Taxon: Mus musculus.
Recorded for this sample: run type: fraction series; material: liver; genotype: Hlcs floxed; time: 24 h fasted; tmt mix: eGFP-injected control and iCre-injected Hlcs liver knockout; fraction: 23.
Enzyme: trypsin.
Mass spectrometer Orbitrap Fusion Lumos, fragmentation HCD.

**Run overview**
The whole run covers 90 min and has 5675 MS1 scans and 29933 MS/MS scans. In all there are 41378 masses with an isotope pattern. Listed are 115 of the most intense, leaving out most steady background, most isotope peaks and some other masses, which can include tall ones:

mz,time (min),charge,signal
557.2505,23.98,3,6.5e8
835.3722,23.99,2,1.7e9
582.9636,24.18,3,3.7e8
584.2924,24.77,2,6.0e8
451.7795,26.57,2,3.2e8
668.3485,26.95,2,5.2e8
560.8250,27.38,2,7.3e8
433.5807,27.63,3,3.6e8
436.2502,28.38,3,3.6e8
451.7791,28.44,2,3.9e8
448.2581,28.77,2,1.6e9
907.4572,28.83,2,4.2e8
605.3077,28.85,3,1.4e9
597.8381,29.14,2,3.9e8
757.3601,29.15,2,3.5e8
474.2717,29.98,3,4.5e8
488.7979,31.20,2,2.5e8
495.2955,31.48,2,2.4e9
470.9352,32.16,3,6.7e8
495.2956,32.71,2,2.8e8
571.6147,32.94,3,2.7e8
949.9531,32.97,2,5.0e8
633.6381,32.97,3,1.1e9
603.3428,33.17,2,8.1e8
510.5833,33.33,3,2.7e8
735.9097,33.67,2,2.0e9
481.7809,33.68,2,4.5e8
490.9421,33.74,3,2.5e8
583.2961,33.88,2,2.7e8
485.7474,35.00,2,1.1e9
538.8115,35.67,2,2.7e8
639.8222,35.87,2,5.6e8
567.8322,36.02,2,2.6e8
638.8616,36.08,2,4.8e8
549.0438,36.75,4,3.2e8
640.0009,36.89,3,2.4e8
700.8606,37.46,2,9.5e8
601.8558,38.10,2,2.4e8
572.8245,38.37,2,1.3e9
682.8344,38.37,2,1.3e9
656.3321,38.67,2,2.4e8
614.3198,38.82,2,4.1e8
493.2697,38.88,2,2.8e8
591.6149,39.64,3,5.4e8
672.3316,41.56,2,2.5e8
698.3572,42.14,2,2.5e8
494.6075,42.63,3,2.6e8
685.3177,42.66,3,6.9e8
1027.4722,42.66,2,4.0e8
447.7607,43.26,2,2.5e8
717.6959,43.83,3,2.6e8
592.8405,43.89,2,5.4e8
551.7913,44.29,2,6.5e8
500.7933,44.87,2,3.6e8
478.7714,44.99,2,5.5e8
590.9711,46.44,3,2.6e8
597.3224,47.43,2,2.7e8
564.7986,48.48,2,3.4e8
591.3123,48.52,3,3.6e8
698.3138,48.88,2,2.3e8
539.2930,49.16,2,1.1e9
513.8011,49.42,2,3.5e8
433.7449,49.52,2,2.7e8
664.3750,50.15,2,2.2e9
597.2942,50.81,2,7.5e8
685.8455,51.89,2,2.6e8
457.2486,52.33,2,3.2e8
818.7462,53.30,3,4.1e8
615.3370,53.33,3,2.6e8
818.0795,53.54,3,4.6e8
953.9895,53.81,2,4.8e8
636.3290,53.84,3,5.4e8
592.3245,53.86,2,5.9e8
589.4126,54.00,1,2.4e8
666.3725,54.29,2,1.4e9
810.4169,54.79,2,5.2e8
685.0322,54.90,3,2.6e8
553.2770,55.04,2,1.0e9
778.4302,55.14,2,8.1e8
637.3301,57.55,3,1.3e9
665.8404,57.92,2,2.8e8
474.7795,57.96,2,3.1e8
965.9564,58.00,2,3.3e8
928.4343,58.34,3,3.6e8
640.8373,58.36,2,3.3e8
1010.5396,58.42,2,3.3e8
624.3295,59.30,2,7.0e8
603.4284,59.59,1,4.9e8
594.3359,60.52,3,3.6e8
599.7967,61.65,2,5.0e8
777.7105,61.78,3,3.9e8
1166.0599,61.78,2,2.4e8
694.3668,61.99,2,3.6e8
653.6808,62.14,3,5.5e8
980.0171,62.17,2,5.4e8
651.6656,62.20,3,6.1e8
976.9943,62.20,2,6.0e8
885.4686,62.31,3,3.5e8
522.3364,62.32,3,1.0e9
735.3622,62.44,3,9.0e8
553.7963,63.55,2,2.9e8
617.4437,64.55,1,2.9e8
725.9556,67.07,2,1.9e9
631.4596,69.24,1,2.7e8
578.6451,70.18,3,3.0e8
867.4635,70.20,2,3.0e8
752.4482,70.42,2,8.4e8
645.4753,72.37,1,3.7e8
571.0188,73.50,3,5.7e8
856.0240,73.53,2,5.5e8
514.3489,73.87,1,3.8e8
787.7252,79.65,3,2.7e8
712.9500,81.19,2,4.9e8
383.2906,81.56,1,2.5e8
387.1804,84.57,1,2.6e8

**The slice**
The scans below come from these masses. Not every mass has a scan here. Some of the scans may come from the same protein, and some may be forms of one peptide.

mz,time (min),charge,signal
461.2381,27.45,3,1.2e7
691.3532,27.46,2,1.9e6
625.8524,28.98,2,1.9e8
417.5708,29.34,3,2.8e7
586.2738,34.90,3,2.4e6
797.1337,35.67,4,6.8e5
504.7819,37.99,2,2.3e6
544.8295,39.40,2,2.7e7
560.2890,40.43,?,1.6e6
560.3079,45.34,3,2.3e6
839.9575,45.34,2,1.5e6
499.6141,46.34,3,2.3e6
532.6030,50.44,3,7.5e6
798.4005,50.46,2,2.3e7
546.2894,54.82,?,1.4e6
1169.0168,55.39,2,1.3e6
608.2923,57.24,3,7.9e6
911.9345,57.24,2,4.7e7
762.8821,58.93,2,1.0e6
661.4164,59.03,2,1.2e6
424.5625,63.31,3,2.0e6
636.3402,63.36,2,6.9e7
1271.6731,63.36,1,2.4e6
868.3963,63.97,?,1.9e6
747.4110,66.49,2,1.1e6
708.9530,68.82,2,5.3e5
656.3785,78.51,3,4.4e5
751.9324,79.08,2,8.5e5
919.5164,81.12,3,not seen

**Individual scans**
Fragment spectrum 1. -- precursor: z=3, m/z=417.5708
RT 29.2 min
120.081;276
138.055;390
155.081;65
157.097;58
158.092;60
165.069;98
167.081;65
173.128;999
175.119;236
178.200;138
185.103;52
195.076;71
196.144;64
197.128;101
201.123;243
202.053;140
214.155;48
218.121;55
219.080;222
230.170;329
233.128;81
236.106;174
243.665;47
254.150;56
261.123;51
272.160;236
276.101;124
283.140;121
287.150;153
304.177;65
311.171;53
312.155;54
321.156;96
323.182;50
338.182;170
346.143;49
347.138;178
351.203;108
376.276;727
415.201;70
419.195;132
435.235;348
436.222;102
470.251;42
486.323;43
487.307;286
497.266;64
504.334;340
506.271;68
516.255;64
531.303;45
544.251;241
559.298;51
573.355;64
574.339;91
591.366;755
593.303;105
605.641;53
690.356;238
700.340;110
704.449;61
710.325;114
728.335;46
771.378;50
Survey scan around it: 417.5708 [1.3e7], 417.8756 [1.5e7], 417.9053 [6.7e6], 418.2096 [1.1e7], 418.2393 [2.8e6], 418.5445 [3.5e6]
Suggested sequence: TVAM[Oxidation]QISQK[TMT6plex] [very strong]
Assigned peaks:
a2: 173.128
b2: 201.123
internal-AM[Oxidation]: 219.080
tag ion: 230.170
b3-H2O: 254.150
b3: 272.160
internal-M[Oxidation]Q: 276.101
internal-AM[Oxidation]Q: 347.138
y1: 376.276
b4: 419.195
y2-H2O: 486.323
y2-NH3: 487.307
y2: 504.334
y3-H2O: 573.355
y3-NH3: 574.339
y3: 591.366
y4: 704.449

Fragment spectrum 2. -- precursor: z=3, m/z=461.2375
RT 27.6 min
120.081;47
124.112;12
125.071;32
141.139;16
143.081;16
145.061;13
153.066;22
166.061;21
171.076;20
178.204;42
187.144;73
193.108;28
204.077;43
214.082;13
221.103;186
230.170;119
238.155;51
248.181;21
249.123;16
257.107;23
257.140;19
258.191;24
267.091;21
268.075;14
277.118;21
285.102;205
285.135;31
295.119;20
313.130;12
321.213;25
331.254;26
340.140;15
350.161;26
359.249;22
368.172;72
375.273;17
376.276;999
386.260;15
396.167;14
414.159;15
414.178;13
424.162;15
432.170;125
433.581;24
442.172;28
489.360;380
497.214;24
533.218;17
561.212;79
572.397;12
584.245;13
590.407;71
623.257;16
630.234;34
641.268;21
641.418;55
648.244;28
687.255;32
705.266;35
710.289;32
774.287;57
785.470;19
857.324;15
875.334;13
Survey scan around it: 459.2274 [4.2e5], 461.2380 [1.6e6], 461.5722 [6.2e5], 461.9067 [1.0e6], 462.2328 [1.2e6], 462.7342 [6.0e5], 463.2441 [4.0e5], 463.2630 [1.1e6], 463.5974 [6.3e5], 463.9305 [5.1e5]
Suggested sequence: M[Oxidation]HFESGSTLK[TMT6plex] [strong]
Assigned peaks:
immonium F: 120.081
internal-SG: 145.061
b2-CH4SO: 221.103
tag ion: 230.170
internal-FE-CO: 249.123
a2: 257.107
internal-HF-CO: 257.140
b2-H2O: 267.091
internal-FE: 277.118
b2: 285.102
internal-HF: 285.135
y1-NH3: 359.249
b3-CH4SO: 368.172
y1: 376.276
internal-HFE-H2O: 396.167
b3-H2O: 414.159
internal-HFE: 414.178
b3: 432.170
y2: 489.360
b4-CH4SO: 497.214
a4: 533.218
b4: 561.212
y3-H2O: 572.397
b5-CH4SO: 584.245
y3: 590.407
b5-H2O: 630.234
b6-CH4SO: 641.268
b5: 648.244
b6-H2O: 687.255
b6: 705.266
b7-H2O: 774.287
b8-H2O: 875.334

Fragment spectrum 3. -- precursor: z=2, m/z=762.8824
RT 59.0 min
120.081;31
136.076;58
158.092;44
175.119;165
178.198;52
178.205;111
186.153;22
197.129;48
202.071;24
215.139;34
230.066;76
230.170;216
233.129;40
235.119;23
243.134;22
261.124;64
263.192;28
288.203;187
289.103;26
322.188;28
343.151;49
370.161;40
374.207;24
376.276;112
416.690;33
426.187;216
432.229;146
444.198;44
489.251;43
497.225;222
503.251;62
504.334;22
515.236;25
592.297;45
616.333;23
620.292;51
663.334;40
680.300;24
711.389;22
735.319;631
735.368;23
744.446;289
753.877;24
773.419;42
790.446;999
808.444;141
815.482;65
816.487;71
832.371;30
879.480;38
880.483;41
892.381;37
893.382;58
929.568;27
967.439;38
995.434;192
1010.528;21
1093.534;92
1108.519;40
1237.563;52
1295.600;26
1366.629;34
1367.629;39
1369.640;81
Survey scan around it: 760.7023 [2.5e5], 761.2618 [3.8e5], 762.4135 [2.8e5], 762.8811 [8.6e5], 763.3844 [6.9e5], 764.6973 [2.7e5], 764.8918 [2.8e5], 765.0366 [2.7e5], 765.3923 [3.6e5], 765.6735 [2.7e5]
Suggested sequence: [TMT6plex]-SDGMDPYIELR [very strong]
Assigned peaks:
immonium Y: 136.076
y1-NH3: 158.092
y1: 175.119
internal-IE-CO: 215.139
tag ion: 230.170
internal-PY-CO: 233.129
internal-IE: 243.134
internal-PY: 261.124
y2: 288.203
internal-PYI: 374.207
b2: 432.229
b3: 489.251
internal-PYIE: 503.251
a4: 592.297
internal-PYIEL: 616.333
b4: 620.292
b5: 735.319
prec-H2O^2: 753.877
y6-NH3: 773.419
y6: 790.446
b6: 832.371
a7: 967.439
b7: 995.434
y9: 1093.534
b8: 1108.519
b9: 1237.563

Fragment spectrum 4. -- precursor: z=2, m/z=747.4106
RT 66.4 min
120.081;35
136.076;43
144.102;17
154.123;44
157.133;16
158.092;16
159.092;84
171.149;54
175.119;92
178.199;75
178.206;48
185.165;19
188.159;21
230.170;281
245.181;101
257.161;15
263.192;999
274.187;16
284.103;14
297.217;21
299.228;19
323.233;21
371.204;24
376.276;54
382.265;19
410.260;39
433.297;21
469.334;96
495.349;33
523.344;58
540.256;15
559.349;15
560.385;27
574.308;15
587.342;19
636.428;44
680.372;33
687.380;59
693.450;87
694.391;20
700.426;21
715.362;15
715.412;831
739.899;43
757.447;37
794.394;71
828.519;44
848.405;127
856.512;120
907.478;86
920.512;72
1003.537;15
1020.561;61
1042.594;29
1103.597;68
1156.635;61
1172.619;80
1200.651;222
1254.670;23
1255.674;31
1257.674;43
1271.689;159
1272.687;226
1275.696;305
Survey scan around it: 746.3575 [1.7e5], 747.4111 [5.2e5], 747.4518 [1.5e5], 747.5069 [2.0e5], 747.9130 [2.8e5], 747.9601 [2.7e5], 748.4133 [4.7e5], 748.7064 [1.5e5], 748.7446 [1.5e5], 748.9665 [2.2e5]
Suggested sequence: [TMT6plex]-PM[Oxidation]ILGYWNVR [strong]
Assigned peaks:
immonium Y: 136.076
y1-NH3: 158.092
immonium W: 159.092
y1: 175.119
tag ion: 230.170
y2-NH3: 257.161
y2: 274.187
a1: 299.228
y3-NH3: 371.204
b2-CH4SO: 410.260
b3-CH4SO: 523.344
a3: 559.349
y4: 574.308
b3: 587.342
b4-CH4SO: 636.428
b5-CH4SO: 693.450
b4: 700.426
prec-CH4SO^2: 715.412
b5: 757.447
y6: 794.394
b6-CH4SO: 856.512
y7: 907.478
b6: 920.512
y8-NH3: 1003.537
y8: 1020.561
b7-CH4SO: 1042.594
y9-CH4SO: 1103.597
b8-CH4SO: 1156.635

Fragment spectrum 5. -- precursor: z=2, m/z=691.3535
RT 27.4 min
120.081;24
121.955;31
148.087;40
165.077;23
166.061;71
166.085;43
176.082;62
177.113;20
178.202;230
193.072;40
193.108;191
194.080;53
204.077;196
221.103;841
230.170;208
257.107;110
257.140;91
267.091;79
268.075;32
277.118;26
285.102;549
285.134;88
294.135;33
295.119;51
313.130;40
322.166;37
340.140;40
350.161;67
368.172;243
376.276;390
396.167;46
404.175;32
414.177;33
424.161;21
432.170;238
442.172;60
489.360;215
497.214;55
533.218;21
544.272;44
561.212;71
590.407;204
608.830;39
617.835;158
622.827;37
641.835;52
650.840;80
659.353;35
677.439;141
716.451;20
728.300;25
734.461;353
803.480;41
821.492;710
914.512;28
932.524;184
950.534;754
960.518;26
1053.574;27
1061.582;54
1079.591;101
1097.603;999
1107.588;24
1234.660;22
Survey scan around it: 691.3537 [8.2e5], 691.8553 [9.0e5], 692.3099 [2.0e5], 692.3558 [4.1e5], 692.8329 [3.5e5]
The same neutral mass as scan 2, in a different charge state and at about the same time. The peaks in common include scan 2's b2, b3, b4, y1, y2 and y3.
Suggested sequence: M[Oxidation]HFESGSTLK[TMT6plex] [very strong]
Assigned peaks:
immonium F: 120.081
b2-CH4SO: 221.103
tag ion: 230.170
a2: 257.107
internal-HF-CO: 257.140
b2-H2O: 267.091
internal-FE: 277.118
b2: 285.102
internal-HF: 285.134
b3-CH4SO: 368.172
y1: 376.276
internal-HFE-H2O: 396.167
a3: 404.175
internal-HFE: 414.177
b3: 432.170
y2: 489.360
b4-CH4SO: 497.214
a4: 533.218
b4: 561.212
y3: 590.407
y9-H2O^2: 608.830
y9^2: 617.835
prec-CH4SO^2: 659.353
y4: 677.439
y5-H2O: 716.451
b7-CH4SO: 728.300
y5: 734.461
y6-H2O: 803.480
y6: 821.492
y7-H2O: 932.524
y7: 950.534
y8-H2O: 1079.591
y8: 1097.603
y9: 1234.660

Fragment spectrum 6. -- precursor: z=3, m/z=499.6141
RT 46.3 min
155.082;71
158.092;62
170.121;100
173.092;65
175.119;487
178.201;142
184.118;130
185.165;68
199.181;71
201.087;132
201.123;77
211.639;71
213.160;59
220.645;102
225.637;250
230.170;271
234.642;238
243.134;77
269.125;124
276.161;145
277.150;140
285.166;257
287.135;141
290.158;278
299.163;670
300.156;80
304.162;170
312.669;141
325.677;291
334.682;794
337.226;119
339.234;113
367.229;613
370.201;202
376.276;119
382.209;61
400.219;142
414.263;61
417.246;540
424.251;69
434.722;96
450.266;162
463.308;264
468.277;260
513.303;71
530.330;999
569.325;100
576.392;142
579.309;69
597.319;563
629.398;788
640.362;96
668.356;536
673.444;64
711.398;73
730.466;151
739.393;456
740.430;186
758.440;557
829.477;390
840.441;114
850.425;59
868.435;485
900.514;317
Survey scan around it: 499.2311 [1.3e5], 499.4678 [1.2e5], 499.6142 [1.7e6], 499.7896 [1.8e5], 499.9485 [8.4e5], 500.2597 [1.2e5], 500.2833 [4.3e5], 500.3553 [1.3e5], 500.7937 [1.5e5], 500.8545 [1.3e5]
Suggested sequence: [TMT6plex]-HTEAAEVLLER [very strong]
Assigned peaks:
y1-NH3: 158.092
internal-EA-CO: 173.092
y1: 175.119
b1^2: 184.118
internal-VL-CO: 185.165
internal-EA: 201.087
internal-VL: 213.160
b2-H2O^2: 225.637
tag ion: 230.170
b2^2: 234.642
internal-LE: 243.134
y2-NH3: 287.135
b3-H2O^2: 290.158
b3^2: 299.163
internal-AEV: 300.156
y2: 304.162
b4-H2O^2: 325.677
b4^2: 334.682
a1: 339.234
b1: 367.229
b5^2: 370.201
y3-NH3: 400.219
y3: 417.246
b6^2: 434.722
b2-H2O: 450.266
b2: 468.277
y4-NH3: 513.303
y4: 530.330
a3: 569.325
b3-H2O: 579.309
b3: 597.319
y5: 629.398
a4: 640.362
b4: 668.356
a5: 711.398
b5: 739.393
y6-H2O: 740.430
y6: 758.440
y7: 829.477
a6: 840.441
b6-H2O: 850.425
b6: 868.435
y8: 900.514

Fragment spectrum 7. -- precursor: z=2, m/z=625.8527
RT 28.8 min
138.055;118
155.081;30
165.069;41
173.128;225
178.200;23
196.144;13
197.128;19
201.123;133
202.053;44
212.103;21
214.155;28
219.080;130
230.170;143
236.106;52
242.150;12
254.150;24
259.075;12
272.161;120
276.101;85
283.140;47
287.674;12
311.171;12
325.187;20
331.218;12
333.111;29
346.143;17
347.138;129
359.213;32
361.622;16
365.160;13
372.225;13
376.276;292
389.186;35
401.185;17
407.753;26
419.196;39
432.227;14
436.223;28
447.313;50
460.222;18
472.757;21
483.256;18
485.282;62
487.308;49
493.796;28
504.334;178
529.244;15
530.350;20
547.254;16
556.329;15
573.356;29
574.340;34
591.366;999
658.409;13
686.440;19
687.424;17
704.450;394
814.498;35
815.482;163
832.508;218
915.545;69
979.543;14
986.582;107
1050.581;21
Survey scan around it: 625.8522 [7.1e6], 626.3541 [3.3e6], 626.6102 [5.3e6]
The same neutral mass as scan 1, at another charge and at about the same time. Recurring here: scan 1's b2, b3, b4, y1, y2, y3 and y4.
Suggested sequence: TVAM[Oxidation]QISQK[TMT6plex] [very strong]
Assigned peaks:
a2: 173.128
b2: 201.123
internal-QI-CO: 214.155
internal-AM[Oxidation]: 219.080
tag ion: 230.170
internal-QI: 242.150
b3-H2O: 254.150
b3: 272.161
internal-M[Oxidation]Q: 276.101
internal-AM[Oxidation]Q: 347.138
y1: 376.276
internal-M[Oxidation]QI: 389.186
b4-H2O: 401.185
y5-H2O^2: 407.753
b4: 419.196
internal-AM[Oxidation]QI: 460.222
b5-CH4SO: 483.256
y2-NH3: 487.308
y2: 504.334
b5-H2O: 529.244
b5: 547.254
y3-H2O: 573.356
y3-NH3: 574.340
y3: 591.366
y4-H2O: 686.440
y4-NH3: 687.424
y4: 704.450
y5-H2O: 814.498
y5-NH3: 815.482
y5: 832.508
y6-CH4SO: 915.545
y6: 979.543
y7-CH4SO: 986.582
y7: 1050.581

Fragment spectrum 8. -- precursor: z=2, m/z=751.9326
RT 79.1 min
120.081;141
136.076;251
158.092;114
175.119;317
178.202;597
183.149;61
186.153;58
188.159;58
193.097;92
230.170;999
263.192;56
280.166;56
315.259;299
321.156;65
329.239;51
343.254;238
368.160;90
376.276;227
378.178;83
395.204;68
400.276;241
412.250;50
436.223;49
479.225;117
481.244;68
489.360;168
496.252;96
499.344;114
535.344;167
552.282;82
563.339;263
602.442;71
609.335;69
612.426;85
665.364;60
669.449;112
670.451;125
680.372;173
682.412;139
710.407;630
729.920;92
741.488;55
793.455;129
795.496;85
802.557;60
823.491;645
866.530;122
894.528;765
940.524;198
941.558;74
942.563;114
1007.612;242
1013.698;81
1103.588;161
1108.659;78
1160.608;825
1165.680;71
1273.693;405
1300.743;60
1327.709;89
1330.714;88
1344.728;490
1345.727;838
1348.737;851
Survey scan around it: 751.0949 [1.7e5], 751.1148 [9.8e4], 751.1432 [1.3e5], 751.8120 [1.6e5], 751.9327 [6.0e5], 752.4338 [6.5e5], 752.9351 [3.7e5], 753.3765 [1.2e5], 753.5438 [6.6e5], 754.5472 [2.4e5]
Suggested sequence: [TMT6plex]-LGYFLALTGYR [very strong]
Assigned peaks:
immonium F: 120.081
immonium Y: 136.076
y1-NH3: 158.092
y1: 175.119
tag ion: 230.170
a1: 315.259
y2-NH3: 321.156
b1: 343.254
internal-GYF: 368.160
y3-NH3: 378.178
y3: 395.204
b2: 400.276
y4-NH3: 479.225
internal-GYFL: 481.244
y4: 496.252
a3: 535.344
b3: 563.339
y5: 609.335
y6: 680.372
a4: 682.412
b4: 710.407
y7: 793.455
a5: 795.496
b5: 823.491
a6: 866.530
b6: 894.528
y8: 940.524
b7: 1007.612
y9: 1103.588
b8: 1108.659
y10: 1160.608
b9: 1165.680
Probably co-isolated: [TMT6plex]-VAVLGASGGIGQPLSLLLK[TMT6plex] [z=3] - y1 376.276, y2 489.360, b3 499.344, y3 602.442, b4 612.426, b5 669.449, y5 802.557, b9 941.558

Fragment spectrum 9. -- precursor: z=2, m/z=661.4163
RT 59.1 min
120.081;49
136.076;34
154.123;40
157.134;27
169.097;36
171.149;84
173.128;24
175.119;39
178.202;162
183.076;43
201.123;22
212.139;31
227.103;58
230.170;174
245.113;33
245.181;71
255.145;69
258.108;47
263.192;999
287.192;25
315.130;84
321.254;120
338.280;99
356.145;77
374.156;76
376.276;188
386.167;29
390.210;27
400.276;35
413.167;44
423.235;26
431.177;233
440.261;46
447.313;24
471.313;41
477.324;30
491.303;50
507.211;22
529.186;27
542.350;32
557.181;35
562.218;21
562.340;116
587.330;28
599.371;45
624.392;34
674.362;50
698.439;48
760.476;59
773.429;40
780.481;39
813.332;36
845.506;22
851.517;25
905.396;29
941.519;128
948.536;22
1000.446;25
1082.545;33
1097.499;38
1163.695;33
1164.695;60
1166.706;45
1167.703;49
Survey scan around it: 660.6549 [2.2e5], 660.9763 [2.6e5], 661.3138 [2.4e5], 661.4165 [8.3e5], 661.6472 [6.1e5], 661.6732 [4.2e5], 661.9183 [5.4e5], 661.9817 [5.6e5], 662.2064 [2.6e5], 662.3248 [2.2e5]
Suggested sequence: [TMT6plex]-GLAAGVFTK[TMT6plex] [strong]
Assigned peaks:
immonium F: 120.081
tag ion: 230.170
b1: 287.192
y1: 376.276
b2: 400.276
b3: 471.313
y2: 477.324
b4: 542.350
b5: 599.371
y3: 624.392
b6: 698.439
y5: 780.481
b7: 845.506
y6: 851.517

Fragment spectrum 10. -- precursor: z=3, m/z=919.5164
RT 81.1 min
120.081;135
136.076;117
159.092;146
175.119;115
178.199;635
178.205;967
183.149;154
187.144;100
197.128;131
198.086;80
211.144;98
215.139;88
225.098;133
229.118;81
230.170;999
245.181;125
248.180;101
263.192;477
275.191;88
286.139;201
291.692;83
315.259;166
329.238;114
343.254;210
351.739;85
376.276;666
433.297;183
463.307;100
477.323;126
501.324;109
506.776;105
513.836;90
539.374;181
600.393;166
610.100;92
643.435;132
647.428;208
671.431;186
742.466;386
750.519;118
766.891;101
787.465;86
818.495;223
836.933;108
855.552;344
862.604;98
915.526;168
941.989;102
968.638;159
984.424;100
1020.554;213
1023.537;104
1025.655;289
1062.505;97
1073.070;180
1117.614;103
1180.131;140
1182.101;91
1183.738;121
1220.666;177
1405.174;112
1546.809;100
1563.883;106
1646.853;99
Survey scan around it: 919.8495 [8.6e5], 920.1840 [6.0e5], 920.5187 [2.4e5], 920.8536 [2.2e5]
Suggested sequence: [TMT6plex]-GTIVAALLGWTSHSISDGNGLTK[TMT6plex] [very strong]
Assigned peaks:
immonium W: 159.092
tag ion: 230.170
y1: 376.276
y2: 477.323
b3: 501.324
b4: 600.393
a5: 643.435
y4: 647.428
b5: 671.431
b6: 742.466
y6: 818.495
b7: 855.552
b8: 968.638
y8: 1020.554
b9: 1025.655
y10: 1220.666

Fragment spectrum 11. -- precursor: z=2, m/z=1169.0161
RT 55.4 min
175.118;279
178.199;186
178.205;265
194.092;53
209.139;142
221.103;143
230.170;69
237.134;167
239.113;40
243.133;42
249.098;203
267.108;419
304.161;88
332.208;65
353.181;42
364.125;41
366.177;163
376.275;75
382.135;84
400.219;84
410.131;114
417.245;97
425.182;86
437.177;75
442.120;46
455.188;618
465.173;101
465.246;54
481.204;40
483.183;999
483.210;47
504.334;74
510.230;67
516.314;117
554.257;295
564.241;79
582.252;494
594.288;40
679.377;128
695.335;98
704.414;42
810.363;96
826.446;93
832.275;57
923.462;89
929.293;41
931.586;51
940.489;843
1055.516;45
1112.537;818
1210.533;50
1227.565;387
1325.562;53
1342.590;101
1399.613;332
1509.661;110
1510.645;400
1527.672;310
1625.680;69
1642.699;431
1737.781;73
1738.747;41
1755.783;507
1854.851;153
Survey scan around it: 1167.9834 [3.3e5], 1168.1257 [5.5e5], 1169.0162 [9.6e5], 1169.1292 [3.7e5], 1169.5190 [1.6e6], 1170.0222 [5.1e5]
Suggested sequence: TDEHVIDQGDDGDNFYVIER [very strong]
Assigned peaks:
y1: 175.118
internal-HV-CO: 209.139
internal-HV: 237.134
internal-EH-CO: 239.113
internal-IE: 243.133
internal-EH-H2O: 249.098
internal-EH: 267.108
y2: 304.161
internal-DEH-H2O: 364.125
internal-EHV: 366.177
internal-DEH: 382.135
y3-NH3: 400.219
y3: 417.245
internal-NFY: 425.182
a4: 455.188
b4-H2O: 465.173
internal-HVID: 465.246
internal-DEHV: 481.204
b4: 483.183
y4: 516.314
a5: 554.257
b5-H2O: 564.241
b5: 582.252
y5: 679.377
b6: 695.335
b7: 810.363
y6: 826.446
y7-NH3: 923.462
y7: 940.489
y8: 1055.516
y9: 1112.537
y10-NH3: 1210.533
y10: 1227.565
y11-NH3: 1325.562
y11: 1342.590
y12: 1399.613
y13-H2O: 1509.661
y13-NH3: 1510.645
y13: 1527.672
y14-NH3: 1625.680
y14: 1642.699
y15-H2O: 1737.781
y15-NH3: 1738.747
y15: 1755.783
y16: 1854.851

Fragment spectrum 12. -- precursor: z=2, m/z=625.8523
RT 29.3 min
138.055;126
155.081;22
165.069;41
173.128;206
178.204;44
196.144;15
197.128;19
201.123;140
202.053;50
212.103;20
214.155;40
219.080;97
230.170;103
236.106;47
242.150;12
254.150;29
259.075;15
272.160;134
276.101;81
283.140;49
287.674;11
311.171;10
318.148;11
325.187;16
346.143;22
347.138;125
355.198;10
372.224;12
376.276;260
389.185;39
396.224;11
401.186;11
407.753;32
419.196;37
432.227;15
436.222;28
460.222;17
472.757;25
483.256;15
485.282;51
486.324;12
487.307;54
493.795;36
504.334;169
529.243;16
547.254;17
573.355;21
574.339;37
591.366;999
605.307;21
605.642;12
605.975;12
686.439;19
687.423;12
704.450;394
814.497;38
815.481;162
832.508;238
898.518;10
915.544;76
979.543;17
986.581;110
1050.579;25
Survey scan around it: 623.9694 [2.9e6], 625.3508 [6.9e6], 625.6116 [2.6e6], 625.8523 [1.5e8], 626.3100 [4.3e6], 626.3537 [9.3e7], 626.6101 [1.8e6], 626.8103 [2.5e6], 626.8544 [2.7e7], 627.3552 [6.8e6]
Same neutral mass as scan 1, at another charge and at about the same time. Shared peaks include scan 1's b2, b3, b4, y1, y2, y3 and y4.
Suggested sequence: TVAM[Oxidation]QISQK[TMT6plex] [very strong]
Assigned peaks:
a2: 173.128
b2: 201.123
internal-QI-CO: 214.155
internal-AM[Oxidation]: 219.080
tag ion: 230.170
internal-QI: 242.150
b3-H2O: 254.150
b3: 272.160
internal-M[Oxidation]Q: 276.101
internal-VAM[Oxidation]: 318.148
internal-AM[Oxidation]Q: 347.138
b4-CH4SO: 355.198
y1: 376.276
internal-M[Oxidation]QI: 389.185
b4-H2O: 401.186
y5-H2O^2: 407.753
b4: 419.196
internal-AM[Oxidation]QI: 460.222
b5-CH4SO: 483.256
y2-H2O: 486.324
y2-NH3: 487.307
y2: 504.334
b5-H2O: 529.243
b5: 547.254
y3-H2O: 573.355
y3-NH3: 574.339
y3: 591.366
y4-H2O: 686.439
y4-NH3: 687.423
y4: 704.450
y5-H2O: 814.497
y5-NH3: 815.481
y5: 832.508
y6-CH4SO: 915.544
y6: 979.543
y7-CH4SO: 986.581
y7: 1050.579

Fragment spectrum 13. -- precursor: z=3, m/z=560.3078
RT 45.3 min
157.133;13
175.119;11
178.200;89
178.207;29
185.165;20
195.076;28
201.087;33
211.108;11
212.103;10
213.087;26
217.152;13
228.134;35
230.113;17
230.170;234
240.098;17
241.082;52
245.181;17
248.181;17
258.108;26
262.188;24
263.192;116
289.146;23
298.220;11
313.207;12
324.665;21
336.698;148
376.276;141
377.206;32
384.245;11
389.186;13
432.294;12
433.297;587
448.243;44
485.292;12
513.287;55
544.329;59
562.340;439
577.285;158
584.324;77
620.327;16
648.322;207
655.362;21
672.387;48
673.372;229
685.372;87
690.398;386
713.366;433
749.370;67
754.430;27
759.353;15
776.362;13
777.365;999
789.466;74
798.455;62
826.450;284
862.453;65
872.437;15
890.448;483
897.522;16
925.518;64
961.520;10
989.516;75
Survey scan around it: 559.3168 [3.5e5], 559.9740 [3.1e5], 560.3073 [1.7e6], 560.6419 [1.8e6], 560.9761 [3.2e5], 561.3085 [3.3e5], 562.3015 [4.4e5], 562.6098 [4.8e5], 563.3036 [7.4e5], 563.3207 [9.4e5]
Suggested sequence: [Acetyl]-M[Oxidation]DVEK[TMT6plex]VADQK[TMT6plex] [strong]
Assigned peaks:
tag ion: 230.170
b2-CH4SO: 241.082
y4-H2O^2: 336.698
y1: 376.276
y4-H2O: 672.387
y4-NH3: 673.372
y4: 690.398
y5: 789.466
b5-CH4SO: 826.450
a5: 862.453
b5-H2O: 872.437
b5: 890.448
b6-CH4SO: 925.518
a6: 961.520
b6: 989.516

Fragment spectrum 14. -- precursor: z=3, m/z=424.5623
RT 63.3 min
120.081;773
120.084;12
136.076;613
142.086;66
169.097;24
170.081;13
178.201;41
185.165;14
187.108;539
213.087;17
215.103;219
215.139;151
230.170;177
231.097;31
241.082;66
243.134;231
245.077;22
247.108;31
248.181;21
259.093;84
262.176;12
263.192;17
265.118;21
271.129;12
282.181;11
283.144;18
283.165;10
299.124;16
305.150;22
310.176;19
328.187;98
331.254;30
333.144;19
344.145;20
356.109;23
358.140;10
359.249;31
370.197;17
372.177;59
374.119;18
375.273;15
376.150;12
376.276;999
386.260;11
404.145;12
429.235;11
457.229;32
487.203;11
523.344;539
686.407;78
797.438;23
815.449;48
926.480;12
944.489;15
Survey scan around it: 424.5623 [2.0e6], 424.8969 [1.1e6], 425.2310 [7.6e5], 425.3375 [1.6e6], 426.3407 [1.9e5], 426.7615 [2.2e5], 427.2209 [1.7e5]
Suggested sequence: DVIEEYFK[TMT6plex] [very strong]
Assigned peaks:
immonium F: 120.081
immonium Y: 136.076
a2: 187.108
b2: 215.103
internal-IE-CO: 215.139
tag ion: 230.170
internal-EE-CO: 231.097
internal-EE-H2O: 241.082
internal-IE: 243.134
internal-EE: 259.093
y2^2: 262.176
b3-H2O: 310.176
b3: 328.187
y1-NH3: 359.249
internal-IEE: 372.177
y1: 376.276
a4: 429.235
b4: 457.229
y2: 523.344
y3: 686.407
y4-H2O: 797.438
y4: 815.449
y5-H2O: 926.480
y5: 944.489

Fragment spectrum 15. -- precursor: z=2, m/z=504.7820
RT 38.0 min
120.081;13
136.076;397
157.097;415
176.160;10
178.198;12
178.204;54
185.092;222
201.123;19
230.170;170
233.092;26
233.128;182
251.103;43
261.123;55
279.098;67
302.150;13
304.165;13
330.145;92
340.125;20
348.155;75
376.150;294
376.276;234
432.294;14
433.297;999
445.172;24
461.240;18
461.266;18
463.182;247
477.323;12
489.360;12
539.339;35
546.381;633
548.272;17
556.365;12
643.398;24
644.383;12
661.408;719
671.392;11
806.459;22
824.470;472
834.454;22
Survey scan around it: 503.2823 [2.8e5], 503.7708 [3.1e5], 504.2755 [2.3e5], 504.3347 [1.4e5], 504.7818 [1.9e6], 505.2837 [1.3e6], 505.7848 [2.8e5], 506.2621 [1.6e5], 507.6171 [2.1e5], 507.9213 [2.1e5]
Suggested sequence: SPYDIGK[TMT6plex] [very strong]
Assigned peaks:
immonium Y: 136.076
a2: 157.097
b2: 185.092
tag ion: 230.170
internal-PY-CO: 233.128
internal-YD-CO: 251.103
internal-PY: 261.123
internal-YD: 279.098
b3-H2O: 330.145
b3: 348.155
internal-PYD: 376.150
y1: 376.276
y2: 433.297
b4-H2O: 445.172
y6^2: 461.266
b4: 463.182
y3: 546.381
y4-H2O: 643.398
y4-NH3: 644.383
y4: 661.408
y5-H2O: 806.459
y5: 824.470

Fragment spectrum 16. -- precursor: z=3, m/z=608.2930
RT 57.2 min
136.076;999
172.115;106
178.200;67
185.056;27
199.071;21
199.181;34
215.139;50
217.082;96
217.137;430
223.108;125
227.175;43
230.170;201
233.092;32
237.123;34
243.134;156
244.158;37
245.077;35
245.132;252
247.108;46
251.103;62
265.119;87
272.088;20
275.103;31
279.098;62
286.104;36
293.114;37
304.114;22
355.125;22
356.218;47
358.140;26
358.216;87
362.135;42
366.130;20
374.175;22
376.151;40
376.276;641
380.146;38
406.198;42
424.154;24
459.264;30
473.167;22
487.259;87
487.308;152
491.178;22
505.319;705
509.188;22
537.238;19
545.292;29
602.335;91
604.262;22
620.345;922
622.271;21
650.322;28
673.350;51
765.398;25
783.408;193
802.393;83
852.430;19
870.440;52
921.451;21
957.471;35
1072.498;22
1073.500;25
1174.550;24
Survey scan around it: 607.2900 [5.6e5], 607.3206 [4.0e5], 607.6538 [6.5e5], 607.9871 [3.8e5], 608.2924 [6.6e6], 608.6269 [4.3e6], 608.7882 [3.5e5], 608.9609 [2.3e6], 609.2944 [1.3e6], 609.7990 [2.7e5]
Suggested sequence: MLLEYTDSSYDEK[TMT6plex] [very strong]
Assigned peaks:
immonium Y: 136.076
internal-TD-H2O: 199.071
internal-LL-CO: 199.181
internal-LE-CO: 215.139
internal-TD: 217.082
a2: 217.137
internal-SY-CO: 223.108
internal-LL: 227.175
tag ion: 230.170
internal-SY-H2O: 233.092
internal-YT-CO: 237.123
internal-LE: 243.134
y2-H2O^2: 244.158
internal-DE: 245.077
b2: 245.132
internal-YT-H2O: 247.108
internal-SY: 251.103
internal-YT: 265.119
internal-EY-H2O: 275.103
internal-YD: 279.098
internal-TDS-H2O: 286.104
internal-EY: 293.114
internal-TDS: 304.114
internal-LLE: 356.218
b3: 358.216
internal-YTD-H2O: 362.135
internal-SYD: 366.130
y1: 376.276
internal-YTD: 380.146
internal-LEY: 406.198
a4: 459.264
b4: 487.259
y2-H2O: 487.308
y2: 505.319
internal-EYTD: 509.188
y3-H2O: 602.335
y3: 620.345
b5: 650.322
y4-H2O: 765.398
y4: 783.408
y5-H2O: 852.430
y5: 870.440
y6: 957.471
y7: 1072.498
y7 isotope: 1073.500

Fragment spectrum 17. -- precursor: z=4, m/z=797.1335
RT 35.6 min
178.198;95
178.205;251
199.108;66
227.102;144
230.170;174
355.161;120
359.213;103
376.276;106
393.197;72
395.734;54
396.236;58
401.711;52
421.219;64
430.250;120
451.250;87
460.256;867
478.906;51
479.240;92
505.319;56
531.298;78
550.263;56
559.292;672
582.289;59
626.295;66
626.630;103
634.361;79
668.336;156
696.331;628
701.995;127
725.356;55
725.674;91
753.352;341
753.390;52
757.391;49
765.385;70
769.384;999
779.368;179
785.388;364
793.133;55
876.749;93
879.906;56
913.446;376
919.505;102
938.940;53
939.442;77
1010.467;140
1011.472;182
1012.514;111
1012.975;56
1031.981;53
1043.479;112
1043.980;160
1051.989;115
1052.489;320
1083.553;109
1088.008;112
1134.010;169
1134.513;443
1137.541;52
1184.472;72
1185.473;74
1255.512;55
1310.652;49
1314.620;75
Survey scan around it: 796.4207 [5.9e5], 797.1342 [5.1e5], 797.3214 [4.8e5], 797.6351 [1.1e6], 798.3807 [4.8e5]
Suggested sequence: [TMT6plex]-EAEPEQVAPETPEDRDEDEREEK[TMT6plex] [very strong]
Assigned peaks:
tag ion: 230.170
internal-PEQ: 355.161
b1: 359.213
y1: 376.276
y4^2: 395.734
b2: 430.250
y5-H2O^2: 451.250
y5^2: 460.256
y9^3: 478.906
y2: 505.319
a3: 531.298
b3: 559.292
y7^2: 582.289
y13^3: 626.295
y13^3 isotope: 626.630
y3: 634.361
a5: 757.391
b5: 785.388
y12-NH3^2: 879.906
b6: 913.446
y5: 919.505
y13^2: 938.940
y13^2 isotope: 939.442
b7: 1012.514
y15-NH3^2: 1043.479
y15-NH3^2 isotope: 1043.980
y15^2: 1051.989
b8: 1083.553
b18^2: 1134.010
b18^2 isotope: 1134.513

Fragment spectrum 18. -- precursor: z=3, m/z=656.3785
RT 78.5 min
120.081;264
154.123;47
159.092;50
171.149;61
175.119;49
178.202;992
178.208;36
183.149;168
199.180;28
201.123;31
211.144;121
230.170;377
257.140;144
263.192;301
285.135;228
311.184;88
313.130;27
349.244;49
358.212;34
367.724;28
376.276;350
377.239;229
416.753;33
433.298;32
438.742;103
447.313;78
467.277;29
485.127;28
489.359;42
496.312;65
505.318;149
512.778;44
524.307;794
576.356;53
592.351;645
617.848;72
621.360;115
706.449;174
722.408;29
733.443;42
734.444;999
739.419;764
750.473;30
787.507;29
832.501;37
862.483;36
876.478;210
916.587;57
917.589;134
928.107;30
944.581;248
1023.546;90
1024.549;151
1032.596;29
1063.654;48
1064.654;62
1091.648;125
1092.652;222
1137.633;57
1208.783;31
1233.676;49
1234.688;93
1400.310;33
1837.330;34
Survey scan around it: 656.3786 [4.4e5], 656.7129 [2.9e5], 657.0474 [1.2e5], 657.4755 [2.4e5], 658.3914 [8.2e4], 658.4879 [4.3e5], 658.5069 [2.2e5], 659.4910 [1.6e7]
Suggested sequence: [TMT6plex]-FFPIPIFHFSEK[TMT6plex] [very strong]
Assigned peaks:
immonium F: 120.081
internal-PI-CO: 183.149
internal-PI: 211.144
tag ion: 230.170
internal-FH-CO: 257.140
internal-FH: 285.135
a1: 349.244
internal-FPI: 358.212
y1: 376.276
b1: 377.239
y5^2: 438.742
a2: 496.312
y2: 505.318
b2: 524.307
y3: 592.351
b3: 621.360
a4: 706.449
y10^2: 722.408
b4: 734.444
y4: 739.419
y5: 876.478
a6: 916.587
b6: 944.581
y6: 1023.546
a7: 1063.654
a7 isotope: 1064.654
b7: 1091.648
y8: 1233.676

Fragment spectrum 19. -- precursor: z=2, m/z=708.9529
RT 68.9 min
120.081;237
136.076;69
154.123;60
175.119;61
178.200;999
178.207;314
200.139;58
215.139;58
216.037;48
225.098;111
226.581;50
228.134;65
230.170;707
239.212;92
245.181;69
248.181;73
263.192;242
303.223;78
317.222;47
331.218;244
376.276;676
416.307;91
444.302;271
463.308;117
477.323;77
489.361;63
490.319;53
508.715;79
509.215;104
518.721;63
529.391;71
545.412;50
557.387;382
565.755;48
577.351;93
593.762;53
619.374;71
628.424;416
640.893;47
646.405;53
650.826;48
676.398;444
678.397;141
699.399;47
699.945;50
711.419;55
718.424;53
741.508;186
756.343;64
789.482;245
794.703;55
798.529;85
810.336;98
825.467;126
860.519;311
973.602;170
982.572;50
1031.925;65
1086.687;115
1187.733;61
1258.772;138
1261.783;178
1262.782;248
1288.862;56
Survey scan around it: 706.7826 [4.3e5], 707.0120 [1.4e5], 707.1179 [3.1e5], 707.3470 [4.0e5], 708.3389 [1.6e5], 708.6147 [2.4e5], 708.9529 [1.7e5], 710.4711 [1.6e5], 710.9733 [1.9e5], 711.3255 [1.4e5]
Suggested sequence: [TMT6plex]-TLLAIGGWK[TMT6plex] [very strong]
Assigned peaks:
internal-IGG: 228.134
tag ion: 230.170
a1: 303.223
b1: 331.218
y1: 376.276
a2: 416.307
b2: 444.302
a3: 529.391
b3: 557.387
y3: 619.374
b4: 628.424
y4: 676.398
prec-H2O^2: 699.945
b5: 741.508
y5: 789.482
b6: 798.529
y6: 860.519
y7: 973.602
y8: 1086.687

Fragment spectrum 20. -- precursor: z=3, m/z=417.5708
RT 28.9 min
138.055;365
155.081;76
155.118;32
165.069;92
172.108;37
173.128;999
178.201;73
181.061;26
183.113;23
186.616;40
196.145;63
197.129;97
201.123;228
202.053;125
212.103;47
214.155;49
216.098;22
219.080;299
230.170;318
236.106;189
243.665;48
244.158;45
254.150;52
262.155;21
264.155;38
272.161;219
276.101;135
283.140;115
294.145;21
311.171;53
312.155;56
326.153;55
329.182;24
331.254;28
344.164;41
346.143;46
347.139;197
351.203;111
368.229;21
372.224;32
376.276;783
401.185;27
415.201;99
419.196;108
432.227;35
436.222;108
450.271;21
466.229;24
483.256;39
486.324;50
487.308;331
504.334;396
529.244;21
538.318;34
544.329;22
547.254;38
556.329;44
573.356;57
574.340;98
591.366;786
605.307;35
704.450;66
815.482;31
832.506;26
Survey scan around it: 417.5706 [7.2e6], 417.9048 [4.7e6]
The same precursor as scan 1 and at about the same time. Shared peaks include scan 1's b2, b3, b4, y1, y2, y3 and y4.
Suggested sequence: TVAM[Oxidation]QISQK[TMT6plex] [very strong]
Assigned peaks:
a2: 173.128
b2-H2O: 183.113
b2: 201.123
internal-SQ: 216.098
internal-AM[Oxidation]: 219.080
tag ion: 230.170
y2-NH3^2: 244.158
b3-H2O: 254.150
b3: 272.161
internal-M[Oxidation]Q: 276.101
internal-QIS-H2O: 311.171
internal-QIS: 329.182
internal-AM[Oxidation]Q: 347.139
y1: 376.276
b4-H2O: 401.185
b4: 419.196
b5-CH4SO: 483.256
y2-H2O: 486.324
y2-NH3: 487.308
y2: 504.334
b5-H2O: 529.244
b5: 547.254
y3-H2O: 573.356
y3-NH3: 574.340
y3: 591.366
y4: 704.450
y5-NH3: 815.482
y5: 832.506

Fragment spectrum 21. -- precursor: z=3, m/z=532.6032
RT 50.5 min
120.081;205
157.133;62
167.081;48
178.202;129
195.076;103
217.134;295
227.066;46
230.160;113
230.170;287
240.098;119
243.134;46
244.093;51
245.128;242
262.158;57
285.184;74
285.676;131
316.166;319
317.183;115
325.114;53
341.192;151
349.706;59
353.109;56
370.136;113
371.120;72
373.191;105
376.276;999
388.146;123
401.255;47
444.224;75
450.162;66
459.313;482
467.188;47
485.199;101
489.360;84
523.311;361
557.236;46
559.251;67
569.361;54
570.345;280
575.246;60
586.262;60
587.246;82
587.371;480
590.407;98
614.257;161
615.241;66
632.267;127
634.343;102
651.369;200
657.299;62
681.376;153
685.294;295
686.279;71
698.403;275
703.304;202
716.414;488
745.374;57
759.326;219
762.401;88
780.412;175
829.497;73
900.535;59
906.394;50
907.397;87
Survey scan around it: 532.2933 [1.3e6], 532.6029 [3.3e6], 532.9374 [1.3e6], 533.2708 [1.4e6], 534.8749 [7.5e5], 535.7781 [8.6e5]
Suggested sequence: QDGSPFAIEQM[Oxidation]K[TMT6plex] [very strong]
Assigned peaks:
immonium F: 120.081
b2-NH3: 227.066
y2-CH4SO^2: 230.160
tag ion: 230.170
b2: 244.093
y2^2: 262.158
internal-PFA: 316.166
b4-H2O: 370.136
b4-NH3: 371.120
y1: 376.276
b4: 388.146
y2-CH4SO: 459.313
b5-H2O: 467.188
b5: 485.199
y2: 523.311
y3-CH4SO: 587.371
b6-H2O: 614.257
b6-NH3: 615.241
b6: 632.267
y3-NH3: 634.343
y3: 651.369
b7-H2O: 685.294
b7-NH3: 686.279
b7: 703.304
y4-CH4SO: 716.414
y4-H2O: 762.401
y4: 780.412
y5-CH4SO: 829.497
y6-CH4SO: 900.535

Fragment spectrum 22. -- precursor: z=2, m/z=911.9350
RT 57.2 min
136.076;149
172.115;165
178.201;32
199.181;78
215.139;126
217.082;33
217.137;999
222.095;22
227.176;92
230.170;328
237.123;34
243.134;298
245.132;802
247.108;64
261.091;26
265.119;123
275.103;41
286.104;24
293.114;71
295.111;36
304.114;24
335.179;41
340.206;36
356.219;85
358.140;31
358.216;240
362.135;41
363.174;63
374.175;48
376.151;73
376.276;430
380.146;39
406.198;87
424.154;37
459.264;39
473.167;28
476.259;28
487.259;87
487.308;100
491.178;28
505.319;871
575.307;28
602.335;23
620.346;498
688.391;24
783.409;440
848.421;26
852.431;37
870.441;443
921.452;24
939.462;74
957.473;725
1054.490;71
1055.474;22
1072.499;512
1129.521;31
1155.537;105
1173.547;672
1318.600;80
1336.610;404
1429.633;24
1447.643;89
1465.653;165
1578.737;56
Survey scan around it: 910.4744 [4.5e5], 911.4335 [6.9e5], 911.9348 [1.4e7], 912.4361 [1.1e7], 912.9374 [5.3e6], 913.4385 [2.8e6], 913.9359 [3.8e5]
The same neutral mass as scan 16, in a different charge state and at about the same time. Recurring here: scan 16's b4, y1, y2, y3, y4, y5, y6 and y7.
Suggested sequence: MLLEYTDSSYDEK[TMT6plex] [very strong]
Assigned peaks:
immonium Y: 136.076
internal-LL-CO: 199.181
internal-LE-CO: 215.139
internal-TD: 217.082
a2: 217.137
internal-LL: 227.176
tag ion: 230.170
internal-YT-CO: 237.123
internal-LE: 243.134
b2: 245.132
internal-YT-H2O: 247.108
internal-YT: 265.119
internal-EY-H2O: 275.103
internal-TDS-H2O: 286.104
internal-EY: 293.114
internal-TDS: 304.114
b3-H2O: 340.206
internal-LLE: 356.219
b3: 358.216
internal-YTD-H2O: 362.135
y1: 376.276
internal-YTD: 380.146
internal-LEY: 406.198
a4: 459.264
b4: 487.259
y2-H2O: 487.308
y2: 505.319
y3-H2O: 602.335
y3: 620.346
y4: 783.409
y5-H2O: 852.431
y5: 870.441
y6-H2O: 939.462
y6: 957.473
y7-H2O: 1054.490
y7-NH3: 1055.474
y7: 1072.499
y8-H2O: 1155.537
y8: 1173.547
y9-H2O: 1318.600
y9: 1336.610
y10-H2O: 1447.643
y10: 1465.653
y11: 1578.737

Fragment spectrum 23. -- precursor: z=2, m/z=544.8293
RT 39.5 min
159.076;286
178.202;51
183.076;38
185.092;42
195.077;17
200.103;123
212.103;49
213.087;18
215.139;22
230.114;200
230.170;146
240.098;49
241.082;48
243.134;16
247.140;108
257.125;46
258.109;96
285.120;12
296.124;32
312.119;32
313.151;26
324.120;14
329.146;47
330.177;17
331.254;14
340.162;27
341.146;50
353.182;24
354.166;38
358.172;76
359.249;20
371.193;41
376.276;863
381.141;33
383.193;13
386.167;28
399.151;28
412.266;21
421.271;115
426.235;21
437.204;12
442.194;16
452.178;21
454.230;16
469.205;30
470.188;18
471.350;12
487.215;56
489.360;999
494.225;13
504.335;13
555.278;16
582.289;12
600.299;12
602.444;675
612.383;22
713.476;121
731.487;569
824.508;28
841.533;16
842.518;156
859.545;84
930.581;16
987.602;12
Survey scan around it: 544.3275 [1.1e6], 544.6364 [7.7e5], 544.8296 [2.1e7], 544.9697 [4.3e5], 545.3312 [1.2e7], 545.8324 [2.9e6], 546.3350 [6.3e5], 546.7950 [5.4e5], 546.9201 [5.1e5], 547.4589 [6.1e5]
Suggested sequence: TGAQELLK[TMT6plex] [very strong]
Assigned peaks:
b2: 159.076
internal-AQ: 200.103
b3-H2O: 212.103
internal-EL-CO: 215.139
b3: 230.114
tag ion: 230.170
internal-QE-H2O: 240.098
internal-EL: 243.134
internal-GAQ: 257.125
internal-QE: 258.109
internal-AQE: 329.146
a4: 330.177
b4-H2O: 340.162
b4-NH3: 341.146
internal-QEL-H2O: 353.182
b4: 358.172
y1-NH3: 359.249
internal-QEL: 371.193
y1: 376.276
internal-GAQE: 386.167
y5-H2O^2: 421.271
b5-H2O: 469.205
b5-NH3: 470.188
y2-H2O: 471.350
b5: 487.215
y2: 489.360
b6-H2O: 582.289
b6: 600.299
y3: 602.444
y4-H2O: 713.476
y4: 731.487
y5-H2O: 841.533
y5-NH3: 842.518
y5: 859.545
y6: 930.581
y7: 987.602

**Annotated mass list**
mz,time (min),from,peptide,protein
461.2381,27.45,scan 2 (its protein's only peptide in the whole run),M[Oxidation]HFESGSTLK[TMT6plex],Uchl3 (rests on one peptide)
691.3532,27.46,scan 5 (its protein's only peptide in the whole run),M[Oxidation]HFESGSTLK[TMT6plex],Uchl3 (rests on one peptide)
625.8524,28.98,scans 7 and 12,TVAM[Oxidation]QISQK[TMT6plex],Aldh1a7
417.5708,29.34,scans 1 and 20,TVAM[Oxidation]QISQK[TMT6plex],Aldh1a7
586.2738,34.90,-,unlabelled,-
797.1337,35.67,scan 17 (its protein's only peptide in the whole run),[TMT6plex]-EAEPEQVAPETPEDRDEDEREEK[TMT6plex],Dnmt1 (rests on one peptide)
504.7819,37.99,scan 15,SPYDIGK[TMT6plex],Chil3 (or a close relative)
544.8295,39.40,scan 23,TGAQELLK[TMT6plex],Gsn
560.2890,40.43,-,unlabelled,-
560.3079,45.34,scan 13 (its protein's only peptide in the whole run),[Acetyl]-M[Oxidation]DVEK[TMT6plex]VADQK[TMT6plex],Cdip1 (rests on one peptide)
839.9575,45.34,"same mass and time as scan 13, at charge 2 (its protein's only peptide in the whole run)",[Acetyl]-M[Oxidation]DVEK[TMT6plex]VADQK[TMT6plex],Cdip1 (rests on one peptide)
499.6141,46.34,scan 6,[TMT6plex]-HTEAAEVLLER,Hibch
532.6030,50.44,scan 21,QDGSPFAIEQM[Oxidation]K[TMT6plex],Hibch
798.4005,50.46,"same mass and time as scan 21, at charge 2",QDGSPFAIEQM[Oxidation]K[TMT6plex],Hibch
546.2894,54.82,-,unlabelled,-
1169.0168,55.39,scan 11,TDEHVIDQGDDGDNFYVIER,Prkar2a
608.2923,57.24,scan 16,MLLEYTDSSYDEK[TMT6plex],Gstm1
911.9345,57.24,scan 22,MLLEYTDSSYDEK[TMT6plex],Gstm1
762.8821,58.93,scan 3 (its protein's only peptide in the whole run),[TMT6plex]-SDGMDPYIELR,Ppbp (rests on one peptide)
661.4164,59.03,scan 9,[TMT6plex]-GLAAGVFTK[TMT6plex],Aldh1a7
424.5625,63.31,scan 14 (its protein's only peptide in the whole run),DVIEEYFK[TMT6plex],Rps12 (rests on one peptide)
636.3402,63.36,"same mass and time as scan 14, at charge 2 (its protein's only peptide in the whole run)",DVIEEYFK[TMT6plex],Rps12 (rests on one peptide)
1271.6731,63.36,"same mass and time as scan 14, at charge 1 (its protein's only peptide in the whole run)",DVIEEYFK[TMT6plex],Rps12 (rests on one peptide)
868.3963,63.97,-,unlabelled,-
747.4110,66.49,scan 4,[TMT6plex]-PM[Oxidation]ILGYWNVR,Gstm1
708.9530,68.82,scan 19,[TMT6plex]-TLLAIGGWK[TMT6plex],Chil3 (or a close relative)
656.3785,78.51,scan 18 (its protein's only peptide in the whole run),[TMT6plex]-FFPIPIFHFSEK[TMT6plex],C6 (rests on one peptide)
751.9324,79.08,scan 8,[TMT6plex]-LGYFLALTGYR,Hibch
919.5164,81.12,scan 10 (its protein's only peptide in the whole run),[TMT6plex]-GTIVAALLGWTSHSISDGNGLTK[TMT6plex],Ptgr1 (rests on one peptide)

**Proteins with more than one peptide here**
- Scans 1, 7, 9, 12 and 20: 2 peptides of Aldehyde dehydrogenase, cytosolic 1 (Aldh1a7, O35945). These scans cover residues 427-435 and 491-499 of its 501 residues.
- Scans 4, 16 and 22: 2 peptides of Glutathione S-transferase Mu 1 (Gstm1, P10649). These scans cover residues 2-11 and 19-31 of its 218 residues.
- Scans 6, 8 and 21: 3 peptides of 3-hydroxyisobutyryl-CoA hydrolase, mitochondrial (Hibch, Q8QZS1). These scans cover residues 31-41, 190-200 and 285-296 of its 385 residues.
- Scans 15 and 19: 2 peptides of Chitinase-like protein 3 (Chil3, O35744). These scans cover residues 92-100 and 231-237 of its 398 residues. Each could also come from a close relative.